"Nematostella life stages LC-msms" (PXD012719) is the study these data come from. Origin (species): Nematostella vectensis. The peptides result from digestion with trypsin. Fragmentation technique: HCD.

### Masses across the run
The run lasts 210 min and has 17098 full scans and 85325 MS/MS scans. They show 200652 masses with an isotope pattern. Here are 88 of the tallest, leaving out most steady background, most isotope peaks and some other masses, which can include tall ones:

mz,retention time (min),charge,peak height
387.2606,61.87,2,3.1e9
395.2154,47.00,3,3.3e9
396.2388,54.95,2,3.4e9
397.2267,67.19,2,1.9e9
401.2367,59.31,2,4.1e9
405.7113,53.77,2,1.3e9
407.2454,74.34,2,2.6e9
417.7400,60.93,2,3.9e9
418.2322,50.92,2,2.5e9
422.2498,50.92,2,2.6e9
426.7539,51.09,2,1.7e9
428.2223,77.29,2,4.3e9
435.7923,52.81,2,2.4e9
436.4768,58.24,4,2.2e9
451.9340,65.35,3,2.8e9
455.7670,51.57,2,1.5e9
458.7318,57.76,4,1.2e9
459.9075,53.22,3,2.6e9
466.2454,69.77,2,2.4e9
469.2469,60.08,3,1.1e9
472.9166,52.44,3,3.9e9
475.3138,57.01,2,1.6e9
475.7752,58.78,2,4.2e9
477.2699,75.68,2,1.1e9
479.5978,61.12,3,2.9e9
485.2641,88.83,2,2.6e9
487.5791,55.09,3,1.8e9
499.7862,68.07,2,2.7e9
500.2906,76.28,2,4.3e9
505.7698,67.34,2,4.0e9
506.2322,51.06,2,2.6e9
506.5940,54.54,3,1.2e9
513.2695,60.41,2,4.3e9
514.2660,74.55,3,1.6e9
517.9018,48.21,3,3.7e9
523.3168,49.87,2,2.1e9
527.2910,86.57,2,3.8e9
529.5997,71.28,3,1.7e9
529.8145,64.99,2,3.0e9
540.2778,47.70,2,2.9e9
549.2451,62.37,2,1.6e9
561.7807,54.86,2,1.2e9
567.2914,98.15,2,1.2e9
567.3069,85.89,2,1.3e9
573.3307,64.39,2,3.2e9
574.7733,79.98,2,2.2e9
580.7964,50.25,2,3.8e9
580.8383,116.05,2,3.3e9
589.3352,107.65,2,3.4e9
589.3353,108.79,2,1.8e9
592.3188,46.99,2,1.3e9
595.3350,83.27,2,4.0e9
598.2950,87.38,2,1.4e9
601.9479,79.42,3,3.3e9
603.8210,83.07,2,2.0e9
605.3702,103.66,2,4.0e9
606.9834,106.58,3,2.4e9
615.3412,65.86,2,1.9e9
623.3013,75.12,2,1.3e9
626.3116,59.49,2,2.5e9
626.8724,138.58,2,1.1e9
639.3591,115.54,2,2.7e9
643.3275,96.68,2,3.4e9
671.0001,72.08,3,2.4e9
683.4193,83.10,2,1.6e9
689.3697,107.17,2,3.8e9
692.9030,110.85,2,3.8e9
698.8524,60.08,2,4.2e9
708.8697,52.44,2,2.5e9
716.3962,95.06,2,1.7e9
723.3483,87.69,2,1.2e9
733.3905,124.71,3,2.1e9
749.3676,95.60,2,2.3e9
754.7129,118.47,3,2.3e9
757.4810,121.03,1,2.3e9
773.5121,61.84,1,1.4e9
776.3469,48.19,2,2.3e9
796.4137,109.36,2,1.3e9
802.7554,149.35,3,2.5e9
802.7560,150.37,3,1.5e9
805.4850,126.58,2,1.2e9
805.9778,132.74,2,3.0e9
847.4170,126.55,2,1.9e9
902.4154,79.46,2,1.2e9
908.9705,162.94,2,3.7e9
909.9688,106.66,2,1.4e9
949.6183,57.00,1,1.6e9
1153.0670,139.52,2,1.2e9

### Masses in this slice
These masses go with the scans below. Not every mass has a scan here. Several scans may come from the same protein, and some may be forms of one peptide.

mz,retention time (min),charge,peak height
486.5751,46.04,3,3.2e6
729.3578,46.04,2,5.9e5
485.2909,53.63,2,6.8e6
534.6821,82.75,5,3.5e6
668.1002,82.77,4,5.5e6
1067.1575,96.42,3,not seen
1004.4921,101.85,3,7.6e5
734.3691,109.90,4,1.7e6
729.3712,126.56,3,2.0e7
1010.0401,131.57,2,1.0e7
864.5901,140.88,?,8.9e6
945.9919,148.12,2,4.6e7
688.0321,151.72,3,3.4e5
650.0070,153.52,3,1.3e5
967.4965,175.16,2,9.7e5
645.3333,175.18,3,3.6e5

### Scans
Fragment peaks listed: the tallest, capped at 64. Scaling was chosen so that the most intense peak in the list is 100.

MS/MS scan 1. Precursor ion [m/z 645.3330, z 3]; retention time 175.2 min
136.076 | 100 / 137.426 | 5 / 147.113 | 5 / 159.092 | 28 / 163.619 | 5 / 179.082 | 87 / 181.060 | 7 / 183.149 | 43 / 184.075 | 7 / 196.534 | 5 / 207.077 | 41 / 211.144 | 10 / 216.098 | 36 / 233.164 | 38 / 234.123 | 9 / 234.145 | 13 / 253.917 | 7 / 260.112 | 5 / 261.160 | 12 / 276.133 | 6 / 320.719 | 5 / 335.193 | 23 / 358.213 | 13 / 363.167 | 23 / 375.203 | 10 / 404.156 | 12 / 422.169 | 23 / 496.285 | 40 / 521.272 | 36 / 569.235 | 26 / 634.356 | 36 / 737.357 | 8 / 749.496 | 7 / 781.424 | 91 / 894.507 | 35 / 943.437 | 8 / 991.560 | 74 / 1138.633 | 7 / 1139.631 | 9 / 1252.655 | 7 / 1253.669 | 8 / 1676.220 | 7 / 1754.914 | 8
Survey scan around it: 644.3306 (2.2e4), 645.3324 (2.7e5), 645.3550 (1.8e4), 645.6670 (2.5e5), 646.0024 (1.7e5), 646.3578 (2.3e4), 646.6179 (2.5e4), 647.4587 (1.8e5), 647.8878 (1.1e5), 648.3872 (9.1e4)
Hits:
  [+43.0058]-YSQFINFPIFLWTSK (confidence 0.90)
Explained peaks: imm(Y) = 136.08, y1 = 147.11, a1 = 179.08, PI-CO internal = 183.15, b1 = 207.08, PI internal = 211.14, SQ internal = 216.10, FI-CO internal = 233.16, y2 = 234.15, FI internal = 261.16, QF internal = 276.13, y3 = 335.19, FPI internal = 358.21, SQF internal = 363.17, FIN internal = 375.20, b3-H2O = 404.16, b3 = 422.17, y8^2 = 496.29, y4 = 521.27, b4 = 569.24, y5 = 634.36, y6 = 781.42, y7 = 894.51, b7 = 943.44, y8 = 991.56, y9 = 1138.63, y9 M+1 = 1139.63

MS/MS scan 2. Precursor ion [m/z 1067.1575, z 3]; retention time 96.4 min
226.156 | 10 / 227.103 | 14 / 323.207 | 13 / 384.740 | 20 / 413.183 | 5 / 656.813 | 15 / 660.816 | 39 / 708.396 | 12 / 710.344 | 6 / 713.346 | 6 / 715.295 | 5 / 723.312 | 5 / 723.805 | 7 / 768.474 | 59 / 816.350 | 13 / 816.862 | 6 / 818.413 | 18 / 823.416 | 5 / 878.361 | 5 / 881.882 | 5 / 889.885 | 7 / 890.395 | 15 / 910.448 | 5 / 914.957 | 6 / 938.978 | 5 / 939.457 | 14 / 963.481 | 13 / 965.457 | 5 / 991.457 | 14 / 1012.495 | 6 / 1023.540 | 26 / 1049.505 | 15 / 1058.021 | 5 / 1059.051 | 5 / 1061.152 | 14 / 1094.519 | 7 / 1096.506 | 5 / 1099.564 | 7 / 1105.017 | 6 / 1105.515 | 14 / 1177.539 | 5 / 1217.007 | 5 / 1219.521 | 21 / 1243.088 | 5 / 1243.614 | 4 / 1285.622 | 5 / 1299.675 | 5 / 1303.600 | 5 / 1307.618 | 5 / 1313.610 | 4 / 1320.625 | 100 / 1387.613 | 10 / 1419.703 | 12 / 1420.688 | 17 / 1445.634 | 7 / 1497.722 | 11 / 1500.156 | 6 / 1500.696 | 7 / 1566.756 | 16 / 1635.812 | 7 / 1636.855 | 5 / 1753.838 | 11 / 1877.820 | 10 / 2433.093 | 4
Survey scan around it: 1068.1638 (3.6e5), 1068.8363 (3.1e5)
Hits:
  NNDDKQYIWESDASSFSISEDPRGPTLK (confidence 0.90)
Explained peaks: y7^2 = 384.74, b6 = 715.30, y7 = 768.47, b7 = 878.36, b8 = 991.46, p-H2O^3 = 1061.15, y20-NH3^2 = 1096.51, y10 = 1099.56, y20^2 = 1105.02, y20^2 M+1 = 1105.52, b9 = 1177.54, y22^2 = 1243.09, y12 = 1299.68, y25-H2O^2 = 1419.70

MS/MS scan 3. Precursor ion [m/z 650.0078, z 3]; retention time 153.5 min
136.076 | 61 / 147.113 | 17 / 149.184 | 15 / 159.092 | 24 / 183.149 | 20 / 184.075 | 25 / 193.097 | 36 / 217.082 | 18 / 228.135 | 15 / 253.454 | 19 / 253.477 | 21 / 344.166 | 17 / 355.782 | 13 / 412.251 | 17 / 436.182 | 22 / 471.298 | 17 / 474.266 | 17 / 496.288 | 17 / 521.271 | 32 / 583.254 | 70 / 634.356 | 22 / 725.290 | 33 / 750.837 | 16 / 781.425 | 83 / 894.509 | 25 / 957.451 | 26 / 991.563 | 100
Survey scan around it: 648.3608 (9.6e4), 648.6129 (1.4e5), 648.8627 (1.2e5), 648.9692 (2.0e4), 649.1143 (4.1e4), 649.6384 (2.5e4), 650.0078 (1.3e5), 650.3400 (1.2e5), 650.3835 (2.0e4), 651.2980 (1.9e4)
Against scan 1, the neutral mass is about 14.02 Da heavier. The peaks in common include that scan's y1, y4, y5, y6, y7, y8 and y8^2. Moved by the same mass: scan 1's b3 to 436.18, b4 to 583.25, b7 to 957.45.
Hits:
  [+57.0215]-YSQFINFPIFLWTSK (confidence 0.75)
Explained peaks: imm(Y) = 136.08, y1 = 147.11, a1 = 193.10, IN internal = 228.14, b3 = 436.18, PIFL internal = 471.30, y8^2 = 496.29, y4 = 521.27, b4 = 583.25, y5 = 634.36, y6 = 781.43, y7 = 894.51, b7 = 957.45, y8 = 991.56

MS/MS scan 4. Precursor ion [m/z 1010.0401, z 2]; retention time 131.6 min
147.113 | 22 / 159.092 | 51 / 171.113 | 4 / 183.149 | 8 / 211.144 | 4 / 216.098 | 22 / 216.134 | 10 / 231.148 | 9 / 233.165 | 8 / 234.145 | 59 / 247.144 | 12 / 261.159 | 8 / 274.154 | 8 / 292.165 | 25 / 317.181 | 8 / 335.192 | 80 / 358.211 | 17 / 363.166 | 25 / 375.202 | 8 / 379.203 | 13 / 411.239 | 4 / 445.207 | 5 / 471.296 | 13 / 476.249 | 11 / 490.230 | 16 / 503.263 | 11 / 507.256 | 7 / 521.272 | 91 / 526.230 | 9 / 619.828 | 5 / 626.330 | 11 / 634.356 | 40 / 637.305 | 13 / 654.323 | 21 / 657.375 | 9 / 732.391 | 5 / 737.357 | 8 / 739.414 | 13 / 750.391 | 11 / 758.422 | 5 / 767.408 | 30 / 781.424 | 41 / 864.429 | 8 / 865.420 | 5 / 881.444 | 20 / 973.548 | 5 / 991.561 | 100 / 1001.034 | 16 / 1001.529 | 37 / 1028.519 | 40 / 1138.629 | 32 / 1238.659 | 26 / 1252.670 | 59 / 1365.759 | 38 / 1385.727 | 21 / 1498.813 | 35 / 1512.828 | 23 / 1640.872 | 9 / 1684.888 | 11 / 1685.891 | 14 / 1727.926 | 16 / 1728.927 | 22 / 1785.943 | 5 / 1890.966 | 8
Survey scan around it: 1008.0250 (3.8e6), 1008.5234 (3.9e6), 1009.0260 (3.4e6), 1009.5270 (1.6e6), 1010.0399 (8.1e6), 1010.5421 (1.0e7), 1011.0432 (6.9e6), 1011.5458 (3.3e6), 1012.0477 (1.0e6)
Against scan 1, the neutral mass is about 85.09 Da heavier. Recurring here: that scan's y1, y2, y3, y4, y5, y6, y8 and y9. Moved by the same mass: scan 1's b1 to 292.17 (b2 here), b3 to 507.26 (b4 here), b4 to 654.32 (b5 here), b7 to 1028.52 (b8 here).
Hits:
  KYSQFINFPIFLWTSK (confidence 0.99)
Explained peaks: y1 = 147.11, imm(W) = 159.09, PI-CO internal = 183.15, PI internal = 211.14, SQ internal = 216.10, y2-H2O = 216.13, FI-CO internal = 233.17, y2 = 234.15, FI internal = 261.16, b2-H2O = 274.15, b2 = 292.17, y3-H2O = 317.18, y3 = 335.19, FPI internal = 358.21, SQF internal = 363.17, FIN internal = 375.20, PIFL internal = 471.30, SQFI internal = 476.25, b4-NH3 = 490.23, y4-H2O = 503.26, b4 = 507.26, y4 = 521.27, YSQF internal = 526.23, b10^2 = 619.83, a5 = 626.33, y5 = 634.36, b5 = 654.32, PIFLW internal = 657.38, a6 = 739.41, PIFLWT internal = 758.42, b6 = 767.41, y6 = 781.42, b7-NH3 = 864.43, b7 = 881.44, y8-H2O = 973.55, y8 = 991.56, p-H2O^2 = 1001.03, p-NH3^2 = 1001.53, b8 = 1028.52, y9 = 1138.63, b10 = 1238.66, y10 = 1252.67, y11 = 1365.76, b11 = 1385.73, b12 = 1498.81, y12 = 1512.83, y13 = 1640.87, b13 = 1684.89, b13 M+1 = 1685.89, y14 = 1727.93, y14 M+1 = 1728.93, b14 = 1785.94, y15 = 1890.97

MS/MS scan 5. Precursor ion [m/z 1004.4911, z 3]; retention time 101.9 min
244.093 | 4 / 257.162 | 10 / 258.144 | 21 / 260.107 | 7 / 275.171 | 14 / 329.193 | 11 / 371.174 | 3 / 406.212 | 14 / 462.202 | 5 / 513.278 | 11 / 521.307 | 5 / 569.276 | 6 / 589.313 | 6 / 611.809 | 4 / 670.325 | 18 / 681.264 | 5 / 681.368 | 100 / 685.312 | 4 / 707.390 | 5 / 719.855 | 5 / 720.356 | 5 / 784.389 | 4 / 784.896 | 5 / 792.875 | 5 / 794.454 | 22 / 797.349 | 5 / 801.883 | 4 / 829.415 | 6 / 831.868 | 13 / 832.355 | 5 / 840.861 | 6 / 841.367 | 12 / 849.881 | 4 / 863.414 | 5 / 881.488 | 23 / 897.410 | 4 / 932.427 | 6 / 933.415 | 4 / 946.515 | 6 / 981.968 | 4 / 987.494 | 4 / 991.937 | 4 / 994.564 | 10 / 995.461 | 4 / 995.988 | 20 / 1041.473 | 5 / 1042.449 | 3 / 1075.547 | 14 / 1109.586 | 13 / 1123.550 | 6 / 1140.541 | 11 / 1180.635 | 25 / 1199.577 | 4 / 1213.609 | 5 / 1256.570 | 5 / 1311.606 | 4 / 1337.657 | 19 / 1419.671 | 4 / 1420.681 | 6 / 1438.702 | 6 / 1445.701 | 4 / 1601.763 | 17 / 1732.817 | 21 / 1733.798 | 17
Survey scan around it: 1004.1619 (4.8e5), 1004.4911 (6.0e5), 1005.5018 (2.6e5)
Hits:
  NELFHGATNGVDN[+0.9840]GTTSIADLSLPAPSGPR selected as M+2 (confidence 0.75)
  NELFHGATNGVDNGTTSIADLSLPAPSGPR selected as M+3 (confidence 0.05)
  NELFHGATN[+0.9840]GVDNGTTSIADLSLPAPSGPR selected as M+2 (confidence 0.05)
Explained peaks (top candidate): b2 = 244.09, y3 = 329.19, y5 = 513.28, y7 = 681.37, y8 = 794.45, b17-H2O^2 = 849.88, y9 = 881.49, y10 = 994.56, b10 = 1041.47, y11 = 1109.59, b11 = 1140.54, y12 = 1180.64

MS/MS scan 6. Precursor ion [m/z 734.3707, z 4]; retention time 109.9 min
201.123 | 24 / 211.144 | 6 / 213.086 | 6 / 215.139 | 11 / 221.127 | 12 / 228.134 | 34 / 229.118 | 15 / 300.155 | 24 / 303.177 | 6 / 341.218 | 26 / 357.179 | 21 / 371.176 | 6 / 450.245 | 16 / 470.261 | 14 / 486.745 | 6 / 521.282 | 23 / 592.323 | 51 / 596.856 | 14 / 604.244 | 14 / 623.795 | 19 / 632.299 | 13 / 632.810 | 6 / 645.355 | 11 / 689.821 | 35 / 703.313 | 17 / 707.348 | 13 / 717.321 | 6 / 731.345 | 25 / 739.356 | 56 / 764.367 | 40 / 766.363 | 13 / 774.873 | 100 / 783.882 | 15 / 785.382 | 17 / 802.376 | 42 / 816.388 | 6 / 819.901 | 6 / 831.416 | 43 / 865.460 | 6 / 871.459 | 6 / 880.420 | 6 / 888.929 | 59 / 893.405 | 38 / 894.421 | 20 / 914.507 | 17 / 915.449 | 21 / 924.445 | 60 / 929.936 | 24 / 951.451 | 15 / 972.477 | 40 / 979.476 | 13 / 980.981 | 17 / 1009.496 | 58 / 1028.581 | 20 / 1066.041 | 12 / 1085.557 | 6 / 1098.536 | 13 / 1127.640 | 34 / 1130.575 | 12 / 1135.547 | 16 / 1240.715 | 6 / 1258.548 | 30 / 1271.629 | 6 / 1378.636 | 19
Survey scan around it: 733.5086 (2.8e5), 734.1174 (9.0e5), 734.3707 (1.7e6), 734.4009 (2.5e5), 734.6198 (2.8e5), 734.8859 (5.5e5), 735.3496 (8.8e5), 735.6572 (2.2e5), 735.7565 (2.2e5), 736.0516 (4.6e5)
Hits:
  VVSGMEAGAIGLADIAVDQNKEGDAAFQR selected as M+2 (confidence 0.99)
Explained peaks: DI-CO internal = 201.12, DI internal = 229.12, LAD internal = 300.16, y2 = 303.18, GLAD internal = 357.18, y3 = 450.25, y4 = 521.28, y5 = 592.32, y11-NH3^2 = 623.80, y12^2 = 689.82, y6 = 707.35, b8 = 731.35, y13^2 = 739.36, y7 = 764.37, y14-NH3^2 = 766.36, y14^2 = 774.87, b9 = 802.38, y15^2 = 831.42, y16-NH3^2 = 880.42, y16^2 = 888.93, y8 = 893.41, y17^2 = 924.45, b11 = 972.48, y18^2 = 980.98, y19^2 = 1009.50, y20^2 = 1066.04, b12 = 1085.56, y10 = 1135.55, b14 = 1271.63, y12 = 1378.64

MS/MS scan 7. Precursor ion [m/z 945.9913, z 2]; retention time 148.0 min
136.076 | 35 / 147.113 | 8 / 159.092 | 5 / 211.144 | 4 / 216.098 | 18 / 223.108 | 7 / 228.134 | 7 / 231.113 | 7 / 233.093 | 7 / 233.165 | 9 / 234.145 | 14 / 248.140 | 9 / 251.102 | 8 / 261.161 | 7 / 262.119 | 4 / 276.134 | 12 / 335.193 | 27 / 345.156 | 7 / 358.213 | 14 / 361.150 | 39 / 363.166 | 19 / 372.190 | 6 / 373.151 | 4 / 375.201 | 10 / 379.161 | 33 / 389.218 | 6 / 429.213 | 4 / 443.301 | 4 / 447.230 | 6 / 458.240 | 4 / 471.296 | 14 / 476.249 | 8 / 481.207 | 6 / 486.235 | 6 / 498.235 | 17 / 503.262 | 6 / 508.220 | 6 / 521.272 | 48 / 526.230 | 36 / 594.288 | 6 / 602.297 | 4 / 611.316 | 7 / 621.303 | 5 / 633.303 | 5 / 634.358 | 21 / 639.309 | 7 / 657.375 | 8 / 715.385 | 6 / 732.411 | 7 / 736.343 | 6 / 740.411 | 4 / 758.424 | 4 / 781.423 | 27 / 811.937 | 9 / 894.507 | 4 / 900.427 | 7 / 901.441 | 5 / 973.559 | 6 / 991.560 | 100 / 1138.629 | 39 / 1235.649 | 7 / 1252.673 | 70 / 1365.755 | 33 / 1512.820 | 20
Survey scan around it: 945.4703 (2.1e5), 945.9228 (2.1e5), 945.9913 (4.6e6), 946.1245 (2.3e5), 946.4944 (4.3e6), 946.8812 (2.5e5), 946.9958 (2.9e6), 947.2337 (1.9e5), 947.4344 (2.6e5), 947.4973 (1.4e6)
Relative to scan 1, this peptide measures about 43.01 Da lighter. Shared peaks include that scan's y2, y3, y4, y5, y6, y7, y8 and y9. Moved by the same mass: scan 1's b3 to 379.16, b4 to 526.23, b7 to 900.43.
Hits:
  YSQFINFPIFLWTSK (confidence 0.99)
Explained peaks: imm(Y) = 136.08, y1 = 147.11, imm(W) = 159.09, PI internal = 211.14, SQ internal = 216.10, a2 = 223.11, IN internal = 228.13, b2-H2O = 233.09, FI-CO internal = 233.17, y2 = 234.15, QF-CO internal = 248.14, b2 = 251.10, FI internal = 261.16, NF internal = 262.12, QF internal = 276.13, y3 = 335.19, SQF-H2O internal = 345.16, FPI internal = 358.21, b3-H2O = 361.15, SQF internal = 363.17, FIN internal = 375.20, b3 = 379.16, QFI internal = 389.22, PIFL internal = 471.30, SQFI internal = 476.25, a4 = 498.24, y4-H2O = 503.26, b4-H2O = 508.22, y4 = 521.27, b4 = 526.23, a5 = 611.32, b5-H2O = 621.30, y5 = 634.36, b5 = 639.31, PIFLW internal = 657.38, PIFLWT internal = 758.42, y6 = 781.42, y13-H2O^2 = 811.94, y7 = 894.51, b7 = 900.43, y8-H2O = 973.56, y8 = 991.56, y9 = 1138.63, y10-NH3 = 1235.65, y10 = 1252.67, y11 = 1365.76, y12 = 1512.82

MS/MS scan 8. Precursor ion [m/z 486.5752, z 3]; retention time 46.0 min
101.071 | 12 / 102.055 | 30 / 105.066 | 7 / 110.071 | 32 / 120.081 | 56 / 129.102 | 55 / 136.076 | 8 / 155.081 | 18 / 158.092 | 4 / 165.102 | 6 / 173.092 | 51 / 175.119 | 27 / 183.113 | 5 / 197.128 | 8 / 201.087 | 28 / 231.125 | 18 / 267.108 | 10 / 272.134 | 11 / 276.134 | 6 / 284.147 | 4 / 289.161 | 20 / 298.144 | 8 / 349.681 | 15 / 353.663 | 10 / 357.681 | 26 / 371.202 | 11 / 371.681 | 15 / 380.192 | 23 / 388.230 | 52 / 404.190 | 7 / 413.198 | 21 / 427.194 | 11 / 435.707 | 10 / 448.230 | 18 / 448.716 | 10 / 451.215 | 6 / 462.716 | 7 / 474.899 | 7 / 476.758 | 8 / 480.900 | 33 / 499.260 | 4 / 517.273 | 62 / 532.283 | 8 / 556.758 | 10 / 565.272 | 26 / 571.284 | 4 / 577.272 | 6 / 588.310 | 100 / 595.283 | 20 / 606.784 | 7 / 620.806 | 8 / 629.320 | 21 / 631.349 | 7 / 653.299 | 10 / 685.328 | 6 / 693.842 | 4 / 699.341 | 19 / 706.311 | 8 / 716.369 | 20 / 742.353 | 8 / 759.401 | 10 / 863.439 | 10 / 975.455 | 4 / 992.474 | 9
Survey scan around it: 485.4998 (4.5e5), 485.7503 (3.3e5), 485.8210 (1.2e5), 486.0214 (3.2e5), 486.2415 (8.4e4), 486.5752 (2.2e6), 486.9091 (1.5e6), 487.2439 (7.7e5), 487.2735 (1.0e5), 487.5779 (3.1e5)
Hits:
  AEKHEFQAEVNR (confidence 0.99)
Explained peaks: imm(Q) = 101.07, imm(E) = 102.06, imm(H) = 110.07, imm(F) = 120.08, y1-NH3 = 158.09, a2 = 173.09, y1 = 175.12, b2 = 201.09, HE internal = 267.11, y2-NH3 = 272.13, FQ internal = 276.13, y2 = 289.16, b5^2 = 298.14, y6-H2O^2 = 349.68, y3-NH3 = 371.20, b6^2 = 371.68, y3 = 388.23, b7-NH3^2 = 427.19, b7^2 = 435.71, b4-H2O = 448.23, b8-NH3^2 = 462.72, p-NH3^3 = 480.90, y4-H2O = 499.26, y4 = 517.27, y9-NH3^2 = 556.76, y9^2 = 565.27, y5-NH3 = 571.28, b5-H2O = 577.27, y5 = 588.31, b5 = 595.28, y10-NH3^2 = 620.81, y10^2 = 629.32, y11-NH3^2 = 685.33, y11^2 = 693.84, y6-NH3 = 699.34, y6 = 716.37, b6 = 742.35, y7 = 863.44, y8-NH3 = 975.46, y8 = 992.47

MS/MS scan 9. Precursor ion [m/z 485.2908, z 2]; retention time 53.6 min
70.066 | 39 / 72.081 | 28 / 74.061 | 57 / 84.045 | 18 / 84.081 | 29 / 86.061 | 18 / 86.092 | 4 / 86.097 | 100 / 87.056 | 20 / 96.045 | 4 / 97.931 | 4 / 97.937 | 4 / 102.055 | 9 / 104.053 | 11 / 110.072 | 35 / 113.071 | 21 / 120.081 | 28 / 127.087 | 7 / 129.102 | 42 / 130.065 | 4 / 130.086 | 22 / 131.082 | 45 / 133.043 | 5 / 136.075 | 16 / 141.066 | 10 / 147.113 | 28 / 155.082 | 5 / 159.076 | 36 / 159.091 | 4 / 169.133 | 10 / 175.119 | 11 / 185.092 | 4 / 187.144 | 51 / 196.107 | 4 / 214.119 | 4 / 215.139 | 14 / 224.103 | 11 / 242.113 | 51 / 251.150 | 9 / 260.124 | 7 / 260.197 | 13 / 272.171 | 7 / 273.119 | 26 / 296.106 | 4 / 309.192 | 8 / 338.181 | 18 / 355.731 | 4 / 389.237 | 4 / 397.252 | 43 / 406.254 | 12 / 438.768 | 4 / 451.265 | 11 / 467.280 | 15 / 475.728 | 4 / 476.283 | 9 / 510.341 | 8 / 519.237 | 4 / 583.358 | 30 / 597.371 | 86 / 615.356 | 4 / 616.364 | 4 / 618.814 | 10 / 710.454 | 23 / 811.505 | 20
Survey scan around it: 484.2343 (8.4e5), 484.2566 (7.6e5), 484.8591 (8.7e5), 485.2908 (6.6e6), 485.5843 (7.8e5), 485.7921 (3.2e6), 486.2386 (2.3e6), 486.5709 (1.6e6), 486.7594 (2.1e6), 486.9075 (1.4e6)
Hits:
  GTTISLHLK (confidence 0.99)
Explained peaks: imm(T) = 74.06, imm(K-NH3) = 84.08, imm(L/I) = 86.10, imm(H) = 110.07, y1-H2O = 129.10, y1-NH3 = 130.09, a2 = 131.08, b2-H2O = 141.07, y1 = 147.11, b2 = 159.08, TI-CO internal = 187.14, TI internal = 215.14, b3-H2O = 242.11, LH internal = 251.15, b3 = 260.12, y2 = 260.20, SLH internal = 338.18, y6^2 = 355.73, y3 = 397.25, y7^2 = 406.25, ISLH internal = 451.27, p-H2O^2 = 476.28, y4 = 510.34, y5 = 597.37, y6 = 710.45, y7 = 811.51

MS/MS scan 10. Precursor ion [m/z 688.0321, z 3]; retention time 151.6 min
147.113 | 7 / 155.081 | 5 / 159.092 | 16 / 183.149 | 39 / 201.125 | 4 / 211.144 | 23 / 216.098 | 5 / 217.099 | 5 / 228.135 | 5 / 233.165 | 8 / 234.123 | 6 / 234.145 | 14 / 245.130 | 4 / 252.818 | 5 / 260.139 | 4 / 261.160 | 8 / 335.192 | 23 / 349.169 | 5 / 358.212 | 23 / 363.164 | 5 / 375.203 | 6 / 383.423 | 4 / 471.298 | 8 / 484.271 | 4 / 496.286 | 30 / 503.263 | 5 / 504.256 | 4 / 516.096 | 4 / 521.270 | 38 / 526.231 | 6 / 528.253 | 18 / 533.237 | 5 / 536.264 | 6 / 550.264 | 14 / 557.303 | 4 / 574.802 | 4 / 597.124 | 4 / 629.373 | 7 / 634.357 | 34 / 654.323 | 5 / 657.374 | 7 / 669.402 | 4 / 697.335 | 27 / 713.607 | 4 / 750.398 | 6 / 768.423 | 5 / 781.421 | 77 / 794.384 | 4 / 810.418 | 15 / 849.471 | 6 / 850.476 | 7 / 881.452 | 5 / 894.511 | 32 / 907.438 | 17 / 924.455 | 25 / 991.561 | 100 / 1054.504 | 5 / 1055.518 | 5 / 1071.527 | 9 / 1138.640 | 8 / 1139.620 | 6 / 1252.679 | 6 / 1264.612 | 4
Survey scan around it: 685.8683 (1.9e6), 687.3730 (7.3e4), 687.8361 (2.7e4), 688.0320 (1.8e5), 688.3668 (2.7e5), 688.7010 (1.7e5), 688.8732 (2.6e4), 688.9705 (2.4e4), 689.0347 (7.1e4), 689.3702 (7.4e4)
Against scan 4, this peptide measures about 43.01 Da heavier. Recurring here: that scan's y2, y3, y4, y5, y6, y8, y9 and y10. Shifted by that mass: scan 4's b4 to 550.26, b5 to 697.34, b6 to 810.42, b7 to 924.46, b8 to 1071.53.
Hits:
  [+43.0058]-KYSQFINFPIFLWTSK (confidence 0.90)
Explained peaks: y1 = 147.11, y3-H2O^2 = 159.09, PI-CO internal = 183.15, PI internal = 211.14, SQ internal = 216.10, IN internal = 228.14, FI-CO internal = 233.17, y2 = 234.15, FP internal = 245.13, FI internal = 261.16, y3 = 335.19, b5^2 = 349.17, FPI internal = 358.21, SQF internal = 363.16, FIN internal = 375.20, PIFL internal = 471.30, y8^2 = 496.29, y4-H2O = 503.26, y4 = 521.27, YSQF internal = 526.23, b4-NH3 = 533.24, b8^2 = 536.26, b4 = 550.26, y5 = 634.36, PIFLW internal = 657.37, b5 = 697.34, y6 = 781.42, b6 = 810.42, y7 = 894.51, b7-NH3 = 907.44, b7 = 924.46, y8 = 991.56, b8-NH3 = 1054.50, b8 = 1071.53, y9 = 1138.64, y10 = 1252.68

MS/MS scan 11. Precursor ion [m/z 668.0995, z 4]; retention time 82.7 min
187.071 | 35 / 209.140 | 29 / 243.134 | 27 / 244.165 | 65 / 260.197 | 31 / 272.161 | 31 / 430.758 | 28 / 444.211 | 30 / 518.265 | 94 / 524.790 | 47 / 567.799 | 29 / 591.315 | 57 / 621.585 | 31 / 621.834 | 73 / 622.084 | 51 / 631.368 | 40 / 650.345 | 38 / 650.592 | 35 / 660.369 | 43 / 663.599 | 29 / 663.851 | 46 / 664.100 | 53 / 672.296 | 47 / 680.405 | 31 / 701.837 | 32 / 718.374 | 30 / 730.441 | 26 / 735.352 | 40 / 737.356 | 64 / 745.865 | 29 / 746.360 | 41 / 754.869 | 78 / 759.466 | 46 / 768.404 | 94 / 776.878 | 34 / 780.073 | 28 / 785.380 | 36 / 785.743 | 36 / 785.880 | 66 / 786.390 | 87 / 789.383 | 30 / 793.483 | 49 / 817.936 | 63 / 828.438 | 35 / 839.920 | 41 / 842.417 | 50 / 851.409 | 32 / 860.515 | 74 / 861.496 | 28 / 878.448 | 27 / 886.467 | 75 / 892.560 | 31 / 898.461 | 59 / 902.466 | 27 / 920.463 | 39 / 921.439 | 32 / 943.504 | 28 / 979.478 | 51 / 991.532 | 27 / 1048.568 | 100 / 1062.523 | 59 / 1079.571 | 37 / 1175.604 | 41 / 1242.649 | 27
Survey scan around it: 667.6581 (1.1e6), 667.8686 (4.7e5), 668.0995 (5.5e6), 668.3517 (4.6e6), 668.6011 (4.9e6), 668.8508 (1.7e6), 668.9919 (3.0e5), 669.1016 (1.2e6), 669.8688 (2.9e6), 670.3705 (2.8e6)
Hits:
  ADKENNILHVTDTGIGMTKEELIK (confidence 0.99)
Explained peaks: b2 = 187.07, EL internal = 243.13, y2 = 260.20, TGI internal = 272.16, y7^2 = 430.76, b4 = 444.21, b9^2 = 518.27, y9^2 = 524.79, b10^2 = 567.80, y16^3 = 591.32, y22^4 = 621.59, y22^4 M+1 = 621.83, y22^4 M+2 = 622.08, y5 = 631.37, y23^4 = 650.35, y23^4 M+1 = 650.59, y12^2 = 660.37, p-H2O^4 = 663.60, p-NH3^4 = 663.85, p-NH3^4 M+1 = 664.10, b6 = 672.30, b14-H2O^2 = 745.87, b14-NH3^2 = 746.36, b14^2 = 754.87, y6 = 759.47, y14^2 = 768.40, b7 = 785.38, y21^3 = 785.74, y15^2 = 817.94, y22^3 = 828.44, b16^2 = 839.92, y7 = 860.52, y16^2 = 886.47, b8 = 898.46, y9 = 1048.57

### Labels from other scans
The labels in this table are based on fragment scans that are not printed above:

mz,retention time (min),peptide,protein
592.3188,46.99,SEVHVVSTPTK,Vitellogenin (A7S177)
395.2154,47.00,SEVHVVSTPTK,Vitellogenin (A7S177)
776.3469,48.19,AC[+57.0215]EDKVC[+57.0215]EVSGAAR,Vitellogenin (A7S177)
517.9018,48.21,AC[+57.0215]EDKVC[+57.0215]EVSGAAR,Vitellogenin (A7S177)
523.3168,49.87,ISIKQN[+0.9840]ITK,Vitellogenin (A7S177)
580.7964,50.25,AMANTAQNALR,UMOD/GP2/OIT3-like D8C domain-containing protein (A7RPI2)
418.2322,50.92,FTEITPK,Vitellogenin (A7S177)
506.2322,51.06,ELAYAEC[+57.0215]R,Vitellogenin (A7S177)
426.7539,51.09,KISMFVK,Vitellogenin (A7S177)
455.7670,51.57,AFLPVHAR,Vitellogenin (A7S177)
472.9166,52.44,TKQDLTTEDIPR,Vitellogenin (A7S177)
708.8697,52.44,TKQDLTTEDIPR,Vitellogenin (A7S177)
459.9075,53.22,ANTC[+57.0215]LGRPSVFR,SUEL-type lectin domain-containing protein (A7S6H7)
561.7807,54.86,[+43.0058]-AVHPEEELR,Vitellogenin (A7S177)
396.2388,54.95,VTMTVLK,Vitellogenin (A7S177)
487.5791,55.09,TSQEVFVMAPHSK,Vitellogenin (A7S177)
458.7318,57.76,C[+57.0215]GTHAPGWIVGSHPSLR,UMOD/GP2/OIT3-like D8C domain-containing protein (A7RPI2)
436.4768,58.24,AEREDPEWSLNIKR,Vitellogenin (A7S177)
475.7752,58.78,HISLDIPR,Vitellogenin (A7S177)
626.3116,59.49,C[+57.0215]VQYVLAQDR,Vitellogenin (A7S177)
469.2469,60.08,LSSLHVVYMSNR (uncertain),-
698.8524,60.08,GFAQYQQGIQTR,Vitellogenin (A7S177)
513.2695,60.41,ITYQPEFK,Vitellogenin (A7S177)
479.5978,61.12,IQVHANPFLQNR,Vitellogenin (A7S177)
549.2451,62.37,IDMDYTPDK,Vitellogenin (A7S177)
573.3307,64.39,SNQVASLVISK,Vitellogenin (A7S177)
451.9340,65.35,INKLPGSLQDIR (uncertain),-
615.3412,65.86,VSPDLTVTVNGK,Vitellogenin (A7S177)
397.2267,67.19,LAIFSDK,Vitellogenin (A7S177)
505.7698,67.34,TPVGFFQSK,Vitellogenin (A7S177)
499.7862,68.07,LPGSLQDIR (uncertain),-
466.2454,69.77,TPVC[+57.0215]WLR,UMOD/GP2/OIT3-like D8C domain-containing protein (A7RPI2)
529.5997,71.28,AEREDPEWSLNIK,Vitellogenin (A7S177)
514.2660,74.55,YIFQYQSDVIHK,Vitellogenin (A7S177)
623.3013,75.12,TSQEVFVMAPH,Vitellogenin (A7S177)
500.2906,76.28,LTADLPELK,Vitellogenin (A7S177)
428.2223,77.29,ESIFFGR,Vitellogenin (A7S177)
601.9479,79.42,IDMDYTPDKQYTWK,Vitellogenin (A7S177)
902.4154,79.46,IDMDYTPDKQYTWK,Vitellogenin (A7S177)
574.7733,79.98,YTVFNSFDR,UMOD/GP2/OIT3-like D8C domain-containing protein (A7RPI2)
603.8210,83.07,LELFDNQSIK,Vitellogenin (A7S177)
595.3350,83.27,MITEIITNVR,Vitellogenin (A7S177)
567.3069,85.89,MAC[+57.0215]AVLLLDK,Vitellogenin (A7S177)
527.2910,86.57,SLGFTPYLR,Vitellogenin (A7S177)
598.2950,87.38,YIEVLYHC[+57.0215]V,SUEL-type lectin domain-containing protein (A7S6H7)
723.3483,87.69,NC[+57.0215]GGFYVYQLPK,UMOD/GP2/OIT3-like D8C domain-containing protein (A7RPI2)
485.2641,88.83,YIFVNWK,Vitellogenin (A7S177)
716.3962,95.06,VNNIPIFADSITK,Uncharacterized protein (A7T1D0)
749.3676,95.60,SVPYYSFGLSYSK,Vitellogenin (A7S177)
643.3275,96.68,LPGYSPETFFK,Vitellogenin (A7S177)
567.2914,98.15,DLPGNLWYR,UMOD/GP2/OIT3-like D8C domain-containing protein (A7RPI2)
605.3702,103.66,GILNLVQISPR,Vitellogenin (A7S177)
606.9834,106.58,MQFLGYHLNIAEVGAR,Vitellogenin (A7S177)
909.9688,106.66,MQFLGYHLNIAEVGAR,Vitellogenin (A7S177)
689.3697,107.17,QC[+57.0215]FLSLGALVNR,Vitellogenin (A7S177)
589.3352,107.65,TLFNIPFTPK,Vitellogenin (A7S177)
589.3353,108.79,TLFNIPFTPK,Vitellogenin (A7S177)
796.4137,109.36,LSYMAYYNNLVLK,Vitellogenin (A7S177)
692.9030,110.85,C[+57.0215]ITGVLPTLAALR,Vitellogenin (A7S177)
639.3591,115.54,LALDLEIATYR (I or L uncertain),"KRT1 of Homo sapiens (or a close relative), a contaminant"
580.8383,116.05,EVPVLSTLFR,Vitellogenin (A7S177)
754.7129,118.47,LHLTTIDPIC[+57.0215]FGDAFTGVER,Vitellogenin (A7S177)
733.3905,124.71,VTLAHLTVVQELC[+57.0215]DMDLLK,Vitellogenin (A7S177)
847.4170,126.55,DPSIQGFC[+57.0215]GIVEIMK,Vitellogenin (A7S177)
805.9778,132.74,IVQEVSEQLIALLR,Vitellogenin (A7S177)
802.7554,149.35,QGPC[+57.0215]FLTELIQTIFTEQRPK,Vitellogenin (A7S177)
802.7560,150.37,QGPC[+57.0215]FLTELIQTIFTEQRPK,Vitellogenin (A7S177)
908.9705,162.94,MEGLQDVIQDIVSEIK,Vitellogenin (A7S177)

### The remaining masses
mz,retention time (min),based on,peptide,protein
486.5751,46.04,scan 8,AEKHEFQAEVNR,Histidine kinase/HSP90-like ATPase domain-containing protein (A7RT97)
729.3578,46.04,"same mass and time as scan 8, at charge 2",AEKHEFQAEVNR,Histidine kinase/HSP90-like ATPase domain-containing protein (A7RT97)
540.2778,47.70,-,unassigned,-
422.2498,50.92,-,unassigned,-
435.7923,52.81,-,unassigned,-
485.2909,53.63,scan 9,GTTISLHLK,Histidine kinase/HSP90-like ATPase domain-containing protein (A7RT97)
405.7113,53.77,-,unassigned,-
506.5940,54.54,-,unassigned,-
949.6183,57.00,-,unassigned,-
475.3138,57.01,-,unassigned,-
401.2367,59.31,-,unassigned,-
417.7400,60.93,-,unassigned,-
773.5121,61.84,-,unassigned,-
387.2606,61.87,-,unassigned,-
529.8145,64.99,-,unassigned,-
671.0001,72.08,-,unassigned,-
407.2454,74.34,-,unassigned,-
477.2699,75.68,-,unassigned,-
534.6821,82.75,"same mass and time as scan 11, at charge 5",ADKENNILHVTDTGIGMTKEELIK,Histidine kinase/HSP90-like ATPase domain-containing protein (A7RT97)
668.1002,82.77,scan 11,ADKENNILHVTDTGIGMTKEELIK,Histidine kinase/HSP90-like ATPase domain-containing protein (A7RT97)
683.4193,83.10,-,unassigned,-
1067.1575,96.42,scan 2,NNDDKQYIWESDASSFSISEDPRGPTLK,Histidine kinase/HSP90-like ATPase domain-containing protein (A7RT97)
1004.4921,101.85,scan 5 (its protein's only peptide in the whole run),NELFHGATNGVDN[+0.9840]GTTSIADLSLPAPSGPR selected as M+2 (uncertain),K Homology domain-containing protein (A7T170) (rests on one peptide)
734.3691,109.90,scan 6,VVSGMEAGAIGLADIAVDQNKEGDAAFQR selected as M+2,Uncharacterized protein (A7SS28)
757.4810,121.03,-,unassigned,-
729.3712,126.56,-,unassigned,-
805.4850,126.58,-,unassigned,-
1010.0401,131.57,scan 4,KYSQFINFPIFLWTSK,Histidine kinase/HSP90-like ATPase domain-containing protein (A7RT97)
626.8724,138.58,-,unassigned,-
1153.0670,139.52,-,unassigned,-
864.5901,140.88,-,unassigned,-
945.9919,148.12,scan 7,YSQFINFPIFLWTSK,Histidine kinase/HSP90-like ATPase domain-containing protein (A7RT97)
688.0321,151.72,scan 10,[+43.0058]-KYSQFINFPIFLWTSK,Histidine kinase/HSP90-like ATPase domain-containing protein (A7RT97)
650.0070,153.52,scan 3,[+57.0215]-YSQFINFPIFLWTSK (uncertain),"Histidine kinase/HSP90-like ATPase domain-containing protein (A7RT97), if the peptide is right"
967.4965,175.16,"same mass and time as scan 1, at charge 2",[+43.0058]-YSQFINFPIFLWTSK,Histidine kinase/HSP90-like ATPase domain-containing protein (A7RT97)
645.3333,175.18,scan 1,[+43.0058]-YSQFINFPIFLWTSK,Histidine kinase/HSP90-like ATPase domain-containing protein (A7RT97)

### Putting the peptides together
- Scans 1, 2, 4, 7, 8, 9, 10 and 11: 6 peptides of Histidine kinase/HSP90-like ATPase domain-containing protein (NEMVEDRAFT_v1g181671, A7RT97). These scans cover residues 76-87, 141-164, 217-244, 246-254 and 272-287 of its 847 residues. Scan 3 may belong here too.